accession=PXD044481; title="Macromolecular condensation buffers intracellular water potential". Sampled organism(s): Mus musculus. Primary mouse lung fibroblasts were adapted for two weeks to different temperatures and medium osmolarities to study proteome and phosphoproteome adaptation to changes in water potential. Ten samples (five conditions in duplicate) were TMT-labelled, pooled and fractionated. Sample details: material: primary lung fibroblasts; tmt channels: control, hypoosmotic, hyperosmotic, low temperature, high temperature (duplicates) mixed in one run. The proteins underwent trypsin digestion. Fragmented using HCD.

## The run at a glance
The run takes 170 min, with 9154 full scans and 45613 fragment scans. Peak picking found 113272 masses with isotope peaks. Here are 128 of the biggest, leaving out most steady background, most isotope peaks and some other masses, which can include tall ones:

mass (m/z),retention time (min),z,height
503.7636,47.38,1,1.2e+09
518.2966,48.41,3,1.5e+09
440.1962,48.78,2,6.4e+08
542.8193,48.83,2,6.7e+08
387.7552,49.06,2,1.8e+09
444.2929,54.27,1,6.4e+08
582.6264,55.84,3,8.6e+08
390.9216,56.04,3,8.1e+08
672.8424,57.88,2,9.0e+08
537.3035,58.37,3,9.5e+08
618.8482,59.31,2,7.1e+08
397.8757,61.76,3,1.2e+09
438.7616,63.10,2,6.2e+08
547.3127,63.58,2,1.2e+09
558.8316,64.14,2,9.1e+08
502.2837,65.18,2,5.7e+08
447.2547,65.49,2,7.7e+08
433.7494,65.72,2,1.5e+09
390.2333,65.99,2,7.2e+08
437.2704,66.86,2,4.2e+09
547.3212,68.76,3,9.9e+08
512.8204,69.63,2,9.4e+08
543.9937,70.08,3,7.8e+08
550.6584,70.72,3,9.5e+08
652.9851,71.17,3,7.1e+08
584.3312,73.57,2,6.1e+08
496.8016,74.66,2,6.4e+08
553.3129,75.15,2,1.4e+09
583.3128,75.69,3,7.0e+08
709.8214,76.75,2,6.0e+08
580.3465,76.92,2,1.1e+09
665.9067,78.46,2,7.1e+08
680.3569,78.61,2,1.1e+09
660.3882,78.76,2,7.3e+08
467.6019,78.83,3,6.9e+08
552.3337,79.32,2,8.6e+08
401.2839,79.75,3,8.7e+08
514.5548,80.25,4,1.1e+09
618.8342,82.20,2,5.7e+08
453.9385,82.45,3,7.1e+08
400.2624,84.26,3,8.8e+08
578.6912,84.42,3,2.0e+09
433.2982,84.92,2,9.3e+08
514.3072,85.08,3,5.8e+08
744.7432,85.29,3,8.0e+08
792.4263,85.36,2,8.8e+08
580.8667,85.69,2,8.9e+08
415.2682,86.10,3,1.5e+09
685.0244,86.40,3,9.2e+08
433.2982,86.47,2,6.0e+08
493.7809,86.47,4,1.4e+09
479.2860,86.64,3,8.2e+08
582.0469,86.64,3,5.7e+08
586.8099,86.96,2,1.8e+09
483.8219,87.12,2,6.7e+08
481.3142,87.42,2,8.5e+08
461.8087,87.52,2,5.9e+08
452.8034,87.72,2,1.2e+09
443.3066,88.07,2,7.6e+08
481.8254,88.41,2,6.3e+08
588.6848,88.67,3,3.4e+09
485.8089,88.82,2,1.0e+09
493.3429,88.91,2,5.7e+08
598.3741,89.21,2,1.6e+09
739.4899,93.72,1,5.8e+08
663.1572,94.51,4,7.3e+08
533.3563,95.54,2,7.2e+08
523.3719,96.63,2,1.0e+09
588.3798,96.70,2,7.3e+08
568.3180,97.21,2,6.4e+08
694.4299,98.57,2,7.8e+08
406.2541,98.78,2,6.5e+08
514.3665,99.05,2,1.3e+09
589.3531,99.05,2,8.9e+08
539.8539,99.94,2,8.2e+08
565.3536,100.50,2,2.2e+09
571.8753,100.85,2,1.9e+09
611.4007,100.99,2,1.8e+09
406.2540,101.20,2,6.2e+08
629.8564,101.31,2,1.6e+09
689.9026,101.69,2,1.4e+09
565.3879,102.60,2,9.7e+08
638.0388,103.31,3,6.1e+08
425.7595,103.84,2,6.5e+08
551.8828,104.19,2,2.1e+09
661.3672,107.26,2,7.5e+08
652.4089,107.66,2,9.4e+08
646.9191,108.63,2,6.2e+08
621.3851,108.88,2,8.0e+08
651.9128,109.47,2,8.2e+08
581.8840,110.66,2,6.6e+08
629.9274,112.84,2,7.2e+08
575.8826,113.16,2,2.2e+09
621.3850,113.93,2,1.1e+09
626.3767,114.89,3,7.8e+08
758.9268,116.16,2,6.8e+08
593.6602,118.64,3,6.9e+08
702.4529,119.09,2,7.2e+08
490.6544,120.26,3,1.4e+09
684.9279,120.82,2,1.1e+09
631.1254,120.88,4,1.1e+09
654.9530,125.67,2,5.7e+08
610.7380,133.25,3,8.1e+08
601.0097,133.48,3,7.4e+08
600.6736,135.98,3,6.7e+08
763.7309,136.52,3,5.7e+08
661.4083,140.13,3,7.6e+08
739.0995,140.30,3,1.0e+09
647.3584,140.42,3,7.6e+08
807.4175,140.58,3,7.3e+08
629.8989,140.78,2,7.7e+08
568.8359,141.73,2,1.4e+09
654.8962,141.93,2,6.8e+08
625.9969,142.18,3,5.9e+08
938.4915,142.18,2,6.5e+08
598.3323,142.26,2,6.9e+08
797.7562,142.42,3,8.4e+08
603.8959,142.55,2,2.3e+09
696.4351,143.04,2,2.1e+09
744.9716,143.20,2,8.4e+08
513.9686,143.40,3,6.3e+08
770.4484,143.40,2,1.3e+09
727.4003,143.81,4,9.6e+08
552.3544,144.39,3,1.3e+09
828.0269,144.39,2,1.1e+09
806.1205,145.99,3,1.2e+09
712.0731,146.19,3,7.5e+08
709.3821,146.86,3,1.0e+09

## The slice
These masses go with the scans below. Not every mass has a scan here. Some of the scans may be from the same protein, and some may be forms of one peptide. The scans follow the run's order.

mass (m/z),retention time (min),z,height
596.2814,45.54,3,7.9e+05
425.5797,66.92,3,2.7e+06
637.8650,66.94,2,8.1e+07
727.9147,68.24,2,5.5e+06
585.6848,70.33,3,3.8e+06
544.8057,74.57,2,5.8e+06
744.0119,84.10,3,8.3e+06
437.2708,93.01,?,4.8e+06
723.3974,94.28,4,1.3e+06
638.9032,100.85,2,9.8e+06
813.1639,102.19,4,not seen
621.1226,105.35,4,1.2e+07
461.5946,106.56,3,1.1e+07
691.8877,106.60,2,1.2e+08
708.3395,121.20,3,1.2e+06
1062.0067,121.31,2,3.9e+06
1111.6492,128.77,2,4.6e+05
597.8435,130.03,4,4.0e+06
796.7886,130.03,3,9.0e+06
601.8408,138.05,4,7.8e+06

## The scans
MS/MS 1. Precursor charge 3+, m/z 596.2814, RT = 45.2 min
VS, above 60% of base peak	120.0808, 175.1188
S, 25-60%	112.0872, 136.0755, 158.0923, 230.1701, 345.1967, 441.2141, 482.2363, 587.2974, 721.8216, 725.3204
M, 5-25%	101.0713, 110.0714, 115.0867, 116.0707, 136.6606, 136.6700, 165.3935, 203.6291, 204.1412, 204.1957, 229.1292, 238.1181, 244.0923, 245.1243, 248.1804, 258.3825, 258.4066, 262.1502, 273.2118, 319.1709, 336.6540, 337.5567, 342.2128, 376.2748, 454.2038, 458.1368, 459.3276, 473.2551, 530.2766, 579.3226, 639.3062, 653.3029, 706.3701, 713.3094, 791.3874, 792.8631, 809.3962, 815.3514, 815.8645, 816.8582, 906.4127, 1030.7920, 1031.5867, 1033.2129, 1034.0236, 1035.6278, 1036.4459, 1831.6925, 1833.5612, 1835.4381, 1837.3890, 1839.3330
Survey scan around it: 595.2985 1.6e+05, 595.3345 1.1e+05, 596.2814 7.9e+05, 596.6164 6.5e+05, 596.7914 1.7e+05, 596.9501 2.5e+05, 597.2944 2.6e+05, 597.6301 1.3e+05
Interpretation: (tmt)-DQGGFGDRNEYGSR (very high, 99%)
Annotation: immonium Q = 101.07, immonium R-NH3 = 112.09, immonium F = 120.08, immonium Y = 136.08, y1-NH3 = 158.09, y1 = 175.12, whole tag = 230.17, internal-NE = 244.09, y2-NH3 = 245.12, y2 = 262.15, y3 = 319.17, b1 = 345.20, y7(2+) = 441.21, b2 = 473.26, y4 = 482.24, b3 = 530.28, b4 = 587.30, b10(2+) = 653.30, y13-NH3(2+) = 713.31, y13(2+) = 721.82, y6 = 725.32, b6 = 791.39, b7 = 906.41, y9-NH3 = 1036.45

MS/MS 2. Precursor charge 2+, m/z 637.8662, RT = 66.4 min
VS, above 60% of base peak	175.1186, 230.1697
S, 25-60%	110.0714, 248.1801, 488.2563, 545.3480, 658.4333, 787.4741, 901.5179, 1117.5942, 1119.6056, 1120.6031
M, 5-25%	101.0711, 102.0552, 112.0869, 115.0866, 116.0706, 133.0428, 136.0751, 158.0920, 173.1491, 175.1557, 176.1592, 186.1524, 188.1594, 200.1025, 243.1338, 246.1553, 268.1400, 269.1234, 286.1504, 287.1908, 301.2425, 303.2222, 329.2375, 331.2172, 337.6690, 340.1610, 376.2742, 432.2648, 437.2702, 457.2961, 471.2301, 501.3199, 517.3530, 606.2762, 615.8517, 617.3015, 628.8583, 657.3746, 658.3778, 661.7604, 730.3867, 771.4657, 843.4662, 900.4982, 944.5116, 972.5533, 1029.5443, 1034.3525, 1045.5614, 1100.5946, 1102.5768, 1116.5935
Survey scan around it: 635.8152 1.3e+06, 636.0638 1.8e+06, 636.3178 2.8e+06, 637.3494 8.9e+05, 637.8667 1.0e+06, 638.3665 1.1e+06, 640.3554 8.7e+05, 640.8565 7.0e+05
Interpretation: (tmt)-TTLLENAQR (very high, 99%)
Annotation: immonium Q = 101.07, immonium E = 102.06, immonium R-NH3 = 112.09, y1-NH3 = 158.09, y1 = 175.12, internal-AQ = 200.10, whole tag = 230.17, internal-LE = 243.13, y2-NH3 = 286.15, a1 = 303.22, b1 = 331.22, b2 = 432.26, y4-NH3 = 471.23, y4 = 488.26, a3 = 517.35, b3 = 545.35, y5 = 617.30, p-H2O(2+) = 628.86, b4 = 658.43, y6 = 730.39, b5 = 787.47, y7 = 843.47, b6 = 901.52, y8 = 944.51, b7 = 972.55

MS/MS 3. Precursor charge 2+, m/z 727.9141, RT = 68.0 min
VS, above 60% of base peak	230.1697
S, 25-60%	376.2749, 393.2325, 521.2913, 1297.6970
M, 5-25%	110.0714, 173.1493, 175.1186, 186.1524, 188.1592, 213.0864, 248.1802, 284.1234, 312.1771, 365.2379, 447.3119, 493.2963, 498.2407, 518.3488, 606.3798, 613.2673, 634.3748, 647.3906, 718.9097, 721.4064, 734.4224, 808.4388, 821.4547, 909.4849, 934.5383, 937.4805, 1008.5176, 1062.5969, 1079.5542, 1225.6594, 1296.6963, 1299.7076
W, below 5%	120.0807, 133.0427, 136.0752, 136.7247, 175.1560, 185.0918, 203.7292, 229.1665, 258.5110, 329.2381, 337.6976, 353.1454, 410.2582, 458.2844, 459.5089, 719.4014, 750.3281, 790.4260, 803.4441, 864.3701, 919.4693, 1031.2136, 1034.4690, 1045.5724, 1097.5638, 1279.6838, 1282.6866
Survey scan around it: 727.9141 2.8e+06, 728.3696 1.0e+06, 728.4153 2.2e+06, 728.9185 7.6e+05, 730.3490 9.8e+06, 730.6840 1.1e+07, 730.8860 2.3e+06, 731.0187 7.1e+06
Interpretation: (tmt)-YQLSSEAAK(tmt) (very high, 99%)
Annotation: immonium Y = 136.08, whole tag = 230.17, a1 = 365.24, y1 = 376.27, b1 = 393.23, y2 = 447.31, a2 = 493.30, y3 = 518.35, b2 = 521.29, a3 = 606.38, b3 = 634.37, y4 = 647.39, p-H2O(2+) = 718.91, p-NH3(2+) = 719.40, b4 = 721.41, y5 = 734.42, b5-H2O = 790.43, y6-H2O = 803.44, b5 = 808.44, y6 = 821.45, a6 = 909.48, b6-H2O = 919.47, y7 = 934.54, b6 = 937.48, b7 = 1008.52, y8-NH3 = 1045.57, y8 = 1062.60, b8 = 1079.55

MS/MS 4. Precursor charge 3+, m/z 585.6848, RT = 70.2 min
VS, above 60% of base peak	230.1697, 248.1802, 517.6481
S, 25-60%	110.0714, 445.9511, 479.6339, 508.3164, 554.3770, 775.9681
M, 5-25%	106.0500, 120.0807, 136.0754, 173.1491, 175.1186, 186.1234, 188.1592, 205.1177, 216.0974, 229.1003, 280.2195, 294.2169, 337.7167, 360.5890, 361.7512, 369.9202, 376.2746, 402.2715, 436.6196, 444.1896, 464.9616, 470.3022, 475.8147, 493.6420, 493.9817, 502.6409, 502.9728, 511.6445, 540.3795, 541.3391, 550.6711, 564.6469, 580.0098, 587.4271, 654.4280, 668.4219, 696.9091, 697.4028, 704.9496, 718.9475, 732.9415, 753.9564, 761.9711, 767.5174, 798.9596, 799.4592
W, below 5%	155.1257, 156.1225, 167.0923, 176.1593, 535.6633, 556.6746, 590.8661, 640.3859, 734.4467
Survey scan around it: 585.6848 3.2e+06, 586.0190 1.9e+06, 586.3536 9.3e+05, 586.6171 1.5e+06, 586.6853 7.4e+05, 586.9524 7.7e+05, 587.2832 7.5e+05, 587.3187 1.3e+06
Interpretation: (tmt)-K(tmt)YK(tmt)PMTNVS (very high, 99%)
Annotation: y1 = 106.05, immonium Y = 136.08, y2 = 205.12, whole tag = 230.17, b1(2+) = 294.22, b3(2+) = 554.38, p-NH3(3+) = 580.01, b1 = 587.43, b5(2+) = 668.42, b6(2+) = 718.95, b7(2+) = 775.97

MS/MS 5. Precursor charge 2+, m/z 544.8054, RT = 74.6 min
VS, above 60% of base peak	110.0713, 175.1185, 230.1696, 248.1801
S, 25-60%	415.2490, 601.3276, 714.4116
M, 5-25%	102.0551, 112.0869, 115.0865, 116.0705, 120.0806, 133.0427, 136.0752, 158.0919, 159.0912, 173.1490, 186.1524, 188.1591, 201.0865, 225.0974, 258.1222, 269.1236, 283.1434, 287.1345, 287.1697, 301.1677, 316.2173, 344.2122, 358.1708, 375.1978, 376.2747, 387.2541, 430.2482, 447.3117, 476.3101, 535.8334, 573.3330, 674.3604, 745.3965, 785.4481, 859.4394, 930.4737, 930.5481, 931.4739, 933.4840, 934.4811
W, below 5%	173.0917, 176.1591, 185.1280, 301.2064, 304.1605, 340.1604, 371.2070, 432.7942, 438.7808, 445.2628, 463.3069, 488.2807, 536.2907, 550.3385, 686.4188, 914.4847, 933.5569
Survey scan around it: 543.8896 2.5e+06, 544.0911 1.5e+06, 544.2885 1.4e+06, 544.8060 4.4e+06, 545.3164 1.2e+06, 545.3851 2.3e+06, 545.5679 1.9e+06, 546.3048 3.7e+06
Interpretation: (tmt)-NAWLAER (very high, 99%)
Annotation: immonium E = 102.06, immonium R-NH3 = 112.09, y1-NH3 = 158.09, immonium W = 159.09, y1 = 175.12, whole tag = 230.17, y2-NH3 = 287.13, y2 = 304.16, a1 = 316.22, b1 = 344.21, y3-NH3 = 358.17, internal-AWL = 371.21, y3 = 375.20, a2 = 387.25, b2 = 415.25, y4 = 488.28, p-NH3(2+) = 536.29, a3 = 573.33, b3 = 601.33, y5 = 674.36, a4 = 686.42, b4 = 714.41, y6 = 745.40, b5 = 785.45, b6 = 914.48

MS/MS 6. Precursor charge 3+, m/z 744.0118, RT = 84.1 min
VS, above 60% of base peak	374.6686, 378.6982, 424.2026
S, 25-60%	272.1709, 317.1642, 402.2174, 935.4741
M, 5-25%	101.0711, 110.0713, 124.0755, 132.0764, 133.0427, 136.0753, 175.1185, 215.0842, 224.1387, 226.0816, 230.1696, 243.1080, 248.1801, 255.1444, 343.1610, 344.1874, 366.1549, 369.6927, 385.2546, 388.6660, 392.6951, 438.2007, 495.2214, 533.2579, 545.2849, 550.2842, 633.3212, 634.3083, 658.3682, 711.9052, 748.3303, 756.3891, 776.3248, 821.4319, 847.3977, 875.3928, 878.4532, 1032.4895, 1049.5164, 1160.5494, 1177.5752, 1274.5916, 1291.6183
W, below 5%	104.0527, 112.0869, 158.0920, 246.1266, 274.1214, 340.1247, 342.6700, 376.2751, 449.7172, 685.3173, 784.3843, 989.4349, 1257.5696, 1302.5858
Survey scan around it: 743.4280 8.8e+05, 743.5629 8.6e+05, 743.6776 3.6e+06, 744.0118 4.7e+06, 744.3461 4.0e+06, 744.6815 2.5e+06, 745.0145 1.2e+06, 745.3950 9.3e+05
Interpretation: (tmt)-GDMM(ox)C(cam)VNQNGGYLC(cam)IPR (high, 90%)
Annotation: immonium Q = 101.07, immonium M = 104.05, immonium R-NH3 = 112.09, immonium C(cam) = 133.04, immonium Y = 136.08, y1-NH3 = 158.09, y1 = 175.12, whole tag = 230.17, y2-NH3 = 255.14, y2 = 272.17, y3 = 385.25, b2 = 402.22, b3 = 533.26, y4 = 545.28, y5 = 658.37, b5-CH4SO = 776.32, y6 = 821.43, b6-CH4SO = 875.39, y7 = 878.45, y8 = 935.47, b7-CH4SO = 989.43, y9-NH3 = 1032.49, y9 = 1049.52, y10-NH3 = 1160.55, y10 = 1177.58, y11-NH3 = 1274.59, y11 = 1291.62

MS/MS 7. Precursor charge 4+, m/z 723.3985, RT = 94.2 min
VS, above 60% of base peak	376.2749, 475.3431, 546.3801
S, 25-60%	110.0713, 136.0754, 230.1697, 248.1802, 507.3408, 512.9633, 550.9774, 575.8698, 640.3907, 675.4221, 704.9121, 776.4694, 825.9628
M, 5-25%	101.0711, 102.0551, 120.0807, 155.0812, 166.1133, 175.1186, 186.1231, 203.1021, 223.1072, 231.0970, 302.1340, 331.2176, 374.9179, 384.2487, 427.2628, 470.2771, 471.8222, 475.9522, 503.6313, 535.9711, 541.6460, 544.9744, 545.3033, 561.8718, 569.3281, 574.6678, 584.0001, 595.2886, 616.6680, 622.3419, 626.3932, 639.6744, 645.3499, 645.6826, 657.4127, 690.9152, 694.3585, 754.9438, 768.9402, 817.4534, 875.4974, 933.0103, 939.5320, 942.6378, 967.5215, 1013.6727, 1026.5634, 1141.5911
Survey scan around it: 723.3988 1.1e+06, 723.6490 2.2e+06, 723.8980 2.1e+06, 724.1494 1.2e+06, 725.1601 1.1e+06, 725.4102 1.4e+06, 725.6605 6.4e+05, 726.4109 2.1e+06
Interpretation: (tmt)-K(tmt)LLEAHEEQNVDSYTEAVK(tmt) (very high, 99%)
Annotation: immonium Q = 101.07, immonium E = 102.06, immonium H = 110.07, immonium Y = 136.08, internal-TE-CO = 203.10, whole tag = 230.17, internal-TE = 231.10, internal-VDS = 302.13, y1 = 376.27, b6(3+) = 384.25, b7(3+) = 427.26, b4(2+) = 471.82, y2 = 475.34, b5(2+) = 507.34, b9(3+) = 512.96, y3 = 546.38, b10(3+) = 550.98, b6(2+) = 575.87, b11(3+) = 584.00, b12(3+) = 622.34, b7(2+) = 640.39, y4-H2O = 657.41, y4 = 675.42, b8(2+) = 704.91, b9(2+) = 768.94, y5 = 776.47, b10-NH3(2+) = 817.45, b10(2+) = 825.96, b11(2+) = 875.50, b12(2+) = 933.01, y6 = 939.53, b4 = 942.64, b13-H2O(2+) = 967.52, b5 = 1013.67, y7 = 1026.56, y8 = 1141.59

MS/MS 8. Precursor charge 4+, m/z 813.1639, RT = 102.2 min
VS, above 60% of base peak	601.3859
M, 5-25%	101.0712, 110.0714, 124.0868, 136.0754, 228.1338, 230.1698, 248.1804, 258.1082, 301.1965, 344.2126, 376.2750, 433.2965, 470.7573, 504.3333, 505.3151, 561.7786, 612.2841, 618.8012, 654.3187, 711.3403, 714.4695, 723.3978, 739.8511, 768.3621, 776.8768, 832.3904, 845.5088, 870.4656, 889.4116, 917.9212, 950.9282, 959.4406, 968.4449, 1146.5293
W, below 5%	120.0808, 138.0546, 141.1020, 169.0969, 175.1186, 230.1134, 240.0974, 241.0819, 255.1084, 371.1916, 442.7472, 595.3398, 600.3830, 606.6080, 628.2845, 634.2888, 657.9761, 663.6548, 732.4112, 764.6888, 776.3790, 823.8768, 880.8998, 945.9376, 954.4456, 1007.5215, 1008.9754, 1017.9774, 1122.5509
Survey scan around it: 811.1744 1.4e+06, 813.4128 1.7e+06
Interpretation: (tmt)-GGPPGQFHDNANGGQNGTVQEIMIPAGK(tmt) (very high, 99%)
Annotation: immonium Q = 101.07, immonium H = 110.07, immonium F = 120.08, internal-PA-CO = 141.10, internal-PA = 169.10, internal-VQ = 228.13, internal-QE-CO = 230.11, whole tag = 230.17, internal-QE-H2O = 240.10, internal-QE = 258.11, y4(2+) = 301.20, b2 = 344.21, internal-QEI = 371.19, y1 = 376.28, y2 = 433.30, y3 = 504.33, b9(2+) = 561.78, b5 = 595.34, y4 = 601.39, b10(2+) = 618.80, b11(2+) = 654.32, b12(2+) = 711.34, y5 = 714.47, b6 = 723.40, b13(2+) = 739.85, b14(2+) = 768.36, b15-NH3(2+) = 823.88, b15(2+) = 832.39, y6 = 845.51, b7 = 870.47, b16-NH3(2+) = 880.90, b16(2+) = 889.41, b17(2+) = 917.92, b18-H2O(2+) = 959.44, b18(2+) = 968.44, b8 = 1007.52, b19-H2O(2+) = 1008.98, b19(2+) = 1017.98, b9 = 1122.55, b21(2+) = 1146.53

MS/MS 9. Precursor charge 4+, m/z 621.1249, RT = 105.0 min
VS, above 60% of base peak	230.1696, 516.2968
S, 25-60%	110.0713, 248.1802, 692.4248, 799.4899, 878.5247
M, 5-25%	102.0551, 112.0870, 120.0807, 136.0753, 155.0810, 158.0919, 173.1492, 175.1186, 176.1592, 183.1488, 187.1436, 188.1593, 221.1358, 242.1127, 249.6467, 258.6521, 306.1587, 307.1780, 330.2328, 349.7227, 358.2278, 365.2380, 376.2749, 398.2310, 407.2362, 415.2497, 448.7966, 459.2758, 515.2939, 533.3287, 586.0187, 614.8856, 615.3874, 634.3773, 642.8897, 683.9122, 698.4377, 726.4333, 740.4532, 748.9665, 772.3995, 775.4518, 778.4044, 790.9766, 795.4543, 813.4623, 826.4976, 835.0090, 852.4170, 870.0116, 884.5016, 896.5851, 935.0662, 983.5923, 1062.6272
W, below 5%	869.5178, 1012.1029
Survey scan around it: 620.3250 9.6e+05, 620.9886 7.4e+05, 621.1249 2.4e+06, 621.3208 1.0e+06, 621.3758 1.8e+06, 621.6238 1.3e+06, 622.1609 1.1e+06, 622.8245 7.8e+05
Interpretation: (tmt)-QTGPISATLVMTRPIK(tmt)GPR (very high, 99%)
Annotation: immonium R-NH3 = 112.09, internal-GP = 155.08, y1-NH3 = 158.09, y1 = 175.12, whole tag = 230.17, a1 = 330.23, b1 = 358.23, y6(2+) = 448.80, b2 = 459.28, b3 = 516.30, y12(3+) = 533.33, y14(3+) = 586.02, y9-NH3(2+) = 634.38, y9(2+) = 642.89, y10-NH3(2+) = 683.91, y10(2+) = 692.42, a5 = 698.44, b5 = 726.43, y11-NH3(2+) = 740.45, y11(2+) = 748.97, y12-NH3(2+) = 790.98, b6-H2O = 795.45, y12(2+) = 799.49, b6 = 813.46, y13-NH3(2+) = 826.50, y13(2+) = 835.01, y14-H2O(2+) = 869.52, y14-NH3(2+) = 870.01, y14(2+) = 878.52, b7 = 884.50, y6 = 896.59, y15(2+) = 935.07, y16(2+) = 983.59, y17(2+) = 1012.10, y18(2+) = 1062.63

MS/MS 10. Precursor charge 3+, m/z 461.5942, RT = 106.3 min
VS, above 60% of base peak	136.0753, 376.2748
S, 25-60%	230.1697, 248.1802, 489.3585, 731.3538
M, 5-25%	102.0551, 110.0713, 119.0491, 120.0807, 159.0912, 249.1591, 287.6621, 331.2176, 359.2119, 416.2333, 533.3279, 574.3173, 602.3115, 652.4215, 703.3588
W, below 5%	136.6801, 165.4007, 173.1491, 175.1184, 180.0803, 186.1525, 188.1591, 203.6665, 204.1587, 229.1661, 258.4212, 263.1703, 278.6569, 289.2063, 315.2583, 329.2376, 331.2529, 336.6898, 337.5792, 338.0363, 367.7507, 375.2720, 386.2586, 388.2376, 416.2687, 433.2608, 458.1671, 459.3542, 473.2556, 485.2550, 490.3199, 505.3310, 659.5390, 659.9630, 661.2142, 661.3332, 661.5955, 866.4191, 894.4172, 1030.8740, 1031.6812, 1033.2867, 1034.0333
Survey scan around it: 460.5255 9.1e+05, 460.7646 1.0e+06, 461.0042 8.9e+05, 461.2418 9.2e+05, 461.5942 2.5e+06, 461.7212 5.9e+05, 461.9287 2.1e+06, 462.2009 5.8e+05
Interpretation: (tmt)-EGWEYLK(tmt) (very high, 99%)
Annotation: immonium E = 102.06, immonium Y = 136.08, immonium W = 159.09, whole tag = 230.17, a1 = 331.22, b1 = 359.21, y1 = 376.27, a2 = 388.24, b2 = 416.23, y2 = 489.36, a3 = 574.32, b3 = 602.31, y3 = 652.42, a4 = 703.36, b4 = 731.35, a5 = 866.42, b5 = 894.42

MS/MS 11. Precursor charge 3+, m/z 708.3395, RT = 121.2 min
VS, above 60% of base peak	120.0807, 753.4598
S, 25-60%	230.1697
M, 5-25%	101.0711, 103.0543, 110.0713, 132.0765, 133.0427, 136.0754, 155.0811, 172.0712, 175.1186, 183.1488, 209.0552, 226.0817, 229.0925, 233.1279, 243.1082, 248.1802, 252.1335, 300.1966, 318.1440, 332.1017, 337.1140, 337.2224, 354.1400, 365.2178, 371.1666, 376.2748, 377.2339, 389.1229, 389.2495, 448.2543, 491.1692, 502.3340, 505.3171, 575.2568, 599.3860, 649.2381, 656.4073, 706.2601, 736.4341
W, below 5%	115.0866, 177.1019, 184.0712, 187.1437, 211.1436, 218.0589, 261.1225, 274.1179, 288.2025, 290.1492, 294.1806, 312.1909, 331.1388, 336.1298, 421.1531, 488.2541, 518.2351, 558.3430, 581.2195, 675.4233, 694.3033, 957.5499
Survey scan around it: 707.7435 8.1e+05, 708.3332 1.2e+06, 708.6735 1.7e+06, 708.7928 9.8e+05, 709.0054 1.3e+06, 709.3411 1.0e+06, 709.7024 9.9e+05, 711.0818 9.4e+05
Interpretation: NQQFGPYC(cam)GNGFPGPLTIR (very high, 99%)
Annotation: immonium Q = 101.07, immonium F = 120.08, immonium C(cam) = 133.04, immonium Y = 136.08, internal-GP = 155.08, internal-GN = 172.07, y1 = 175.12, internal-PL-CO = 183.15, internal-PL = 211.14, internal-C(cam)G = 218.06, b2-NH3 = 226.08, internal-GNG = 229.09, internal-PY-CO = 233.13, b2 = 243.11, internal-PGP = 252.13, internal-PY = 261.12, y2 = 288.20, internal-PLT-H2O = 294.18, y5(2+) = 300.20, internal-PLT = 312.19, internal-GPY = 318.14, internal-C(cam)GN = 332.10, b3-NH3 = 354.14, internal-PGPL = 365.22, b3 = 371.17, y7(2+) = 377.23, internal-C(cam)GNG = 389.12, y3 = 389.25, internal-PYC(cam) = 421.15, y4 = 502.33, b4 = 518.24, b5 = 575.26, y5 = 599.39, internal-PYC(cam)GNG = 649.24, y6 = 656.41, y7-NH3 = 736.43, y7 = 753.46, y9 = 957.55

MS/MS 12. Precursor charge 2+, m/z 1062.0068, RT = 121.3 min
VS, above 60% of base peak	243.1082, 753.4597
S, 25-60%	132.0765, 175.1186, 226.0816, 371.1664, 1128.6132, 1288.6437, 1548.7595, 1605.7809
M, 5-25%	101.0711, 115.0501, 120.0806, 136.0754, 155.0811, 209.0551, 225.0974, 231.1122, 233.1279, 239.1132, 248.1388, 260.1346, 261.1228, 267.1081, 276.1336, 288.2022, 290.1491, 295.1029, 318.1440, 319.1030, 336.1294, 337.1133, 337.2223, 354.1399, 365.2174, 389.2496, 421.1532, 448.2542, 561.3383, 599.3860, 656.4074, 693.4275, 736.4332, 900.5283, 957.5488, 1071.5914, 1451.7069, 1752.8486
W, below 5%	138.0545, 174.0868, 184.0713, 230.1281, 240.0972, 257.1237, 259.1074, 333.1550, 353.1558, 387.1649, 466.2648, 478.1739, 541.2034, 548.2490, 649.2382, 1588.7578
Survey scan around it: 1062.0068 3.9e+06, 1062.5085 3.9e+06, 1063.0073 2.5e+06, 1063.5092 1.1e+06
The same neutral mass as scan 11, in a different charge state and at about the same time. The peaks in common include that scan's b3, y1, y2, y3, y5, y6, y7 and y9.
Interpretation: NQQFGPYC(cam)GNGFPGPLTIR (very high, 99%)
Annotation: immonium Q = 101.07, immonium F = 120.08, immonium Y = 136.08, internal-GP = 155.08, y1 = 175.12, b2-H2O = 225.10, b2-NH3 = 226.08, internal-PY-CO = 233.13, b2 = 243.11, internal-QF-CO = 248.14, internal-QQ = 257.12, internal-PY = 261.12, internal-QF = 276.13, y2 = 288.20, internal-GPY = 318.14, internal-QFG = 333.16, b3-H2O = 353.16, b3-NH3 = 354.14, internal-PGPL = 365.22, b3 = 371.17, y3 = 389.25, internal-PYC(cam) = 421.15, internal-PGPLT = 466.26, internal-GPYC(cam) = 478.17, y5 = 599.39, internal-PYC(cam)GNG = 649.24, y6 = 656.41, y7-NH3 = 736.43, y7 = 753.46, y8 = 900.53, y9 = 957.55, y10 = 1071.59, y11 = 1128.61, y12 = 1288.64, y13 = 1451.71, y14 = 1548.76, y15-NH3 = 1588.76, y15 = 1605.78, y16 = 1752.85

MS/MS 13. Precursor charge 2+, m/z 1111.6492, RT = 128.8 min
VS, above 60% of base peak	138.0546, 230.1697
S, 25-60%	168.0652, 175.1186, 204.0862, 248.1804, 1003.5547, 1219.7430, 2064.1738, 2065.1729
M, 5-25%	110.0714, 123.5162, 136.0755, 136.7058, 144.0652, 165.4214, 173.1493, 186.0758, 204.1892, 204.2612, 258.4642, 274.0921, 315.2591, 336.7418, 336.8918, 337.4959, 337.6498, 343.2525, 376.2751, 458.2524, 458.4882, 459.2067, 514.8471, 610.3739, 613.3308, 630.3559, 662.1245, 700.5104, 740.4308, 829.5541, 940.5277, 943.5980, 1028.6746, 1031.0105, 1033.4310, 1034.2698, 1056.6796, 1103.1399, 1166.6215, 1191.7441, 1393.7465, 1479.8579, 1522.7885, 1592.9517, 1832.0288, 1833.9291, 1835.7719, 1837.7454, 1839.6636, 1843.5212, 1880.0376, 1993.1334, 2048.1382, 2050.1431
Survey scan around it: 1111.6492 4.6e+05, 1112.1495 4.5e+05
Interpretation: (tmt)-LK(tmt)ENLYPYLGPSTLR (very high, 99%)
Annotation: immonium Y = 136.08, y1 = 175.12, whole tag = 230.17, a1 = 315.26, b1 = 343.25, y6-NH3 = 613.33, y6 = 630.36, b2 = 700.51, b8(2+) = 740.43, b3 = 829.55, y14(2+) = 940.53, b4 = 943.60, y9 = 1003.55, b5 = 1056.68, p-NH3(2+) = 1103.14, y10 = 1166.62, a6 = 1191.74, b6 = 1219.74, y12 = 1393.75, b8 = 1479.86, y13 = 1522.79, b9 = 1592.95, y14 = 1880.04

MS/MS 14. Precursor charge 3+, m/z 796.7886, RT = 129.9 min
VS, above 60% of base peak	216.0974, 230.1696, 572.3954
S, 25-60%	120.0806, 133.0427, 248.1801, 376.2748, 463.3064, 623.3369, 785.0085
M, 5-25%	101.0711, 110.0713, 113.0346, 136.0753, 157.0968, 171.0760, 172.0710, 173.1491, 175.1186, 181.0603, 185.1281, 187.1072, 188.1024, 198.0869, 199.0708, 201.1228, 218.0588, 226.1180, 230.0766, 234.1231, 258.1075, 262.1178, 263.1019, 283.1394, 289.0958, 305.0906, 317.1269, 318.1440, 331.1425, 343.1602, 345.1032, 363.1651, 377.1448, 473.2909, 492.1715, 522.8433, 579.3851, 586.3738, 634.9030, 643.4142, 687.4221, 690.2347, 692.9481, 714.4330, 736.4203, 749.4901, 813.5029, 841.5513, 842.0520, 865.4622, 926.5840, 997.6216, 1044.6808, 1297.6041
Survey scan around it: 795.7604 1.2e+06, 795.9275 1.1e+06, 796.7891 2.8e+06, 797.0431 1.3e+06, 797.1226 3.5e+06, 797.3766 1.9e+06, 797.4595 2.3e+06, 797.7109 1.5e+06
Interpretation: TNFDNDIALVQLK(tmt)DPVK(tmt) (very high, 99%)
Annotation: immonium Q = 101.07, immonium F = 120.08, internal-IA = 185.13, a2 = 188.10, b2-H2O = 198.09, b2-NH3 = 199.07, b2 = 216.10, internal-DN = 230.08, whole tag = 230.17, internal-NF-CO = 234.12, internal-NF = 262.12, internal-FD = 263.10, internal-NDI = 343.16, internal-DND = 345.10, b3 = 363.17, y1 = 376.27, internal-NFD = 377.14, internal-K(tmt)D = 473.29, internal-FDND = 492.17, y5(2+) = 522.84, y3 = 572.40, y6(2+) = 579.39, internal-LK(tmt)D = 586.37, y7-NH3(2+) = 634.90, y7(2+) = 643.41, y4 = 687.42, b6-NH3 = 690.23, y8(2+) = 692.95, internal-QLK(tmt)D = 714.43, y9(2+) = 749.49, y10(2+) = 785.01, y11(2+) = 841.55, y11(2+) isotope = 842.05, y5 = 1044.68

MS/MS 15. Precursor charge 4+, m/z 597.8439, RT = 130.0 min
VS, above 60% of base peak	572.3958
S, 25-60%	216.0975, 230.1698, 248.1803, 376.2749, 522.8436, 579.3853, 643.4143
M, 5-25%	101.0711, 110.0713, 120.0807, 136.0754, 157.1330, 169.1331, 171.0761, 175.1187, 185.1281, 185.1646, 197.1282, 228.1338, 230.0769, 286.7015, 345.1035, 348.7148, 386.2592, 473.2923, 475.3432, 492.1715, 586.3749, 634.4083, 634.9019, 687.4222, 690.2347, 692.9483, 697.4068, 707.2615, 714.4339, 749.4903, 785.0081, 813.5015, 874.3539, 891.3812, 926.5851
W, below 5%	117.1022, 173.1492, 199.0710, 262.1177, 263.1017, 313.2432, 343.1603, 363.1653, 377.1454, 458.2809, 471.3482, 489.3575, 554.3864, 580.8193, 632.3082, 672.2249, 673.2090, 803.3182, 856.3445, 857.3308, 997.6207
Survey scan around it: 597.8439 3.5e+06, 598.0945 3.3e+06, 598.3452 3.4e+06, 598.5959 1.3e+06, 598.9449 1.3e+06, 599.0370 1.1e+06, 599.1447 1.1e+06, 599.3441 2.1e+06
Same neutral mass as scan 14, in a different charge state and at about the same time. Recurring here: that scan's y3, y4, y5(2+), y6(2+), y7(2+), y8(2+), y9(2+) and y10(2+).
Interpretation: TNFDNDIALVQLK(tmt)DPVK(tmt) (very high, 99%)
Annotation: immonium Q = 101.07, immonium F = 120.08, internal-IA-CO = 157.13, internal-PV-CO = 169.13, internal-IA = 185.13, internal-PV = 197.13, b2-NH3 = 199.07, b2 = 216.10, internal-VQ = 228.13, internal-DN = 230.08, whole tag = 230.17, internal-NF = 262.12, internal-FD = 263.10, y3(2+) = 286.70, internal-NDI = 343.16, internal-DND = 345.10, b3 = 363.17, y1 = 376.27, internal-NFD = 377.15, internal-LK(tmt) = 471.35, internal-K(tmt)D = 473.29, y2 = 475.34, internal-FDND = 492.17, y5(2+) = 522.84, y3-H2O = 554.39, y3 = 572.40, y6(2+) = 579.39, internal-LK(tmt)D = 586.37, y7-H2O(2+) = 634.41, y7-NH3(2+) = 634.90, y7(2+) = 643.41, y4 = 687.42, b6-NH3 = 690.23, y8(2+) = 692.95, b6 = 707.26, internal-QLK(tmt)D = 714.43, y9(2+) = 749.49, y10(2+) = 785.01, b7-NH3 = 803.32, b8-NH3 = 874.35, b8 = 891.38

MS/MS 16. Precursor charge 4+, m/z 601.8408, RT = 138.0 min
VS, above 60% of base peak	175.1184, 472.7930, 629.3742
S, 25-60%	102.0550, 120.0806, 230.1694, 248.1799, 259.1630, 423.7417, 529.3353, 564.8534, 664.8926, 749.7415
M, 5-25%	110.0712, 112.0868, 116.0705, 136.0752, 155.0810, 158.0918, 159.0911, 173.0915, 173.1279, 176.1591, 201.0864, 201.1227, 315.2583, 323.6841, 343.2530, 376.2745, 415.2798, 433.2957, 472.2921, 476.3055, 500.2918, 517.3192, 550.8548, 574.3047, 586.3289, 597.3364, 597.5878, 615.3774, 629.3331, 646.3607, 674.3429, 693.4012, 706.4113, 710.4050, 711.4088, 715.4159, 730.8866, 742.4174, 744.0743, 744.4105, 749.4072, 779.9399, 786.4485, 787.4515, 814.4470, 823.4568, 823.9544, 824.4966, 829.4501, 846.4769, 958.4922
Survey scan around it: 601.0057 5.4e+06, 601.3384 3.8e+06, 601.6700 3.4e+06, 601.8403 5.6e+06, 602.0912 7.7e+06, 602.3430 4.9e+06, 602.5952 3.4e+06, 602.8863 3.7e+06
Interpretation: (tmt)-LK(tmt)EDLAEATESLESVRR (very high, 99%)
Annotation: immonium E = 102.06, immonium R-NH3 = 112.09, internal-AT-H2O = 155.08, y1-NH3 = 158.09, internal-AT = 173.09, internal-SL-CO = 173.13, y1 = 175.12, internal-AE = 201.09, internal-SL = 201.12, whole tag = 230.17, y4(2+) = 259.16, a1 = 315.26, y5(2+) = 323.68, b1 = 343.25, b3(2+) = 415.28, y7(2+) = 423.74, b4(2+) = 472.79, y4-NH3 = 500.29, y4 = 517.32, b5(2+) = 529.34, b6(2+) = 564.85, y10(2+) = 574.30, p-H2O(4+) = 597.34, p-NH3(4+) = 597.59, y5-NH3 = 629.33, b7(2+) = 629.37, y5 = 646.36, b8(2+) = 664.89, y12(2+) = 674.34, b9-H2O(2+) = 706.41, b9(2+) = 715.42, y13(2+) = 730.89, y6-NH3 = 742.42, b16(3+) = 744.07, b16(3+) isotope = 744.41, b10(2+) = 779.94, b11-H2O(2+) = 814.45, b11(2+) = 823.46, b11(2+) isotope = 823.95, y7-NH3 = 829.45, y7 = 846.48, y8-NH3 = 958.49

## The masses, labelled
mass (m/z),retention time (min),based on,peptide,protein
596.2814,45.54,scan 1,(tmt)-DQGGFGDRNEYGSR,Khsrp
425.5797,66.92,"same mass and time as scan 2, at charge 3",(tmt)-TTLLENAQR,C1s1
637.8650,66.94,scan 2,(tmt)-TTLLENAQR,C1s1
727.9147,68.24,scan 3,(tmt)-YQLSSEAAK(tmt),Vps45
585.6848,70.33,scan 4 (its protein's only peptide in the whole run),(tmt)-K(tmt)YK(tmt)PMTNVS,Nelfa (rests on one peptide)
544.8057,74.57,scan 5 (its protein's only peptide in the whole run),(tmt)-NAWLAER,Pank4 (rests on one peptide)
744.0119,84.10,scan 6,(tmt)-GDMM(ox)C(cam)VNQNGGYLC(cam)IPR,Fbln5
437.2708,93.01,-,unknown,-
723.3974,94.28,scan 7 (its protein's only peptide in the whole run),(tmt)-K(tmt)LLEAHEEQNVDSYTEAVK(tmt),Napa (rests on one peptide)
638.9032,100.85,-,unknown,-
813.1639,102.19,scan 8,(tmt)-GGPPGQFHDNANGGQNGTVQEIMIPAGK(tmt),Khsrp
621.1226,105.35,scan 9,(tmt)-QTGPISATLVMTRPIK(tmt)GPR,Fbln5
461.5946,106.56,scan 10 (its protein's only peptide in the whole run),(tmt)-EGWEYLK(tmt),Micos13 (rests on one peptide)
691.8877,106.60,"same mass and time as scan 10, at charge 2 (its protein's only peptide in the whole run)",(tmt)-EGWEYLK(tmt),Micos13 (rests on one peptide)
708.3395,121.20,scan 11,NQQFGPYC(cam)GNGFPGPLTIR,C1s1
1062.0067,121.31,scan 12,NQQFGPYC(cam)GNGFPGPLTIR,C1s1
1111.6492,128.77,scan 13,(tmt)-LK(tmt)ENLYPYLGPSTLR,Vps45
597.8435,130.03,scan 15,TNFDNDIALVQLK(tmt)DPVK(tmt),C1s1 (or a close relative)
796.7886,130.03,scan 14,TNFDNDIALVQLK(tmt)DPVK(tmt),C1s1 (or a close relative)
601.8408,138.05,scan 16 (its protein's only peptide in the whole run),(tmt)-LK(tmt)EDLAEATESLESVRR,Mcub (rests on one peptide)

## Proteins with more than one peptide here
- Scans 1 and 8: 2 peptides of Far upstream element-binding protein 2 (Khsrp, Q3U0V1). These scans cover residues 218-245 and 308-321 of its 748 residues.
- Scans 2, 11, 12, 14 and 15: 3 peptides of Complement C1s-1 subcomponent (C1s1, Q8CG14). These scans cover residues 244-262, 494-502 and 524-540 of its 688 residues. 1 of the peptides could also come from a close relative.
- Scans 3 and 13: 2 peptides of Vacuolar protein sorting-associated protein 45 (Vps45, P97390). These scans cover residues 177-185 and 482-496 of its 570 residues.
- Scans 6 and 9: 2 peptides of Fibulin-5 (Fbln5, Q9WVH9). These scans cover residues 55-71 and 396-414 of its 448 residues.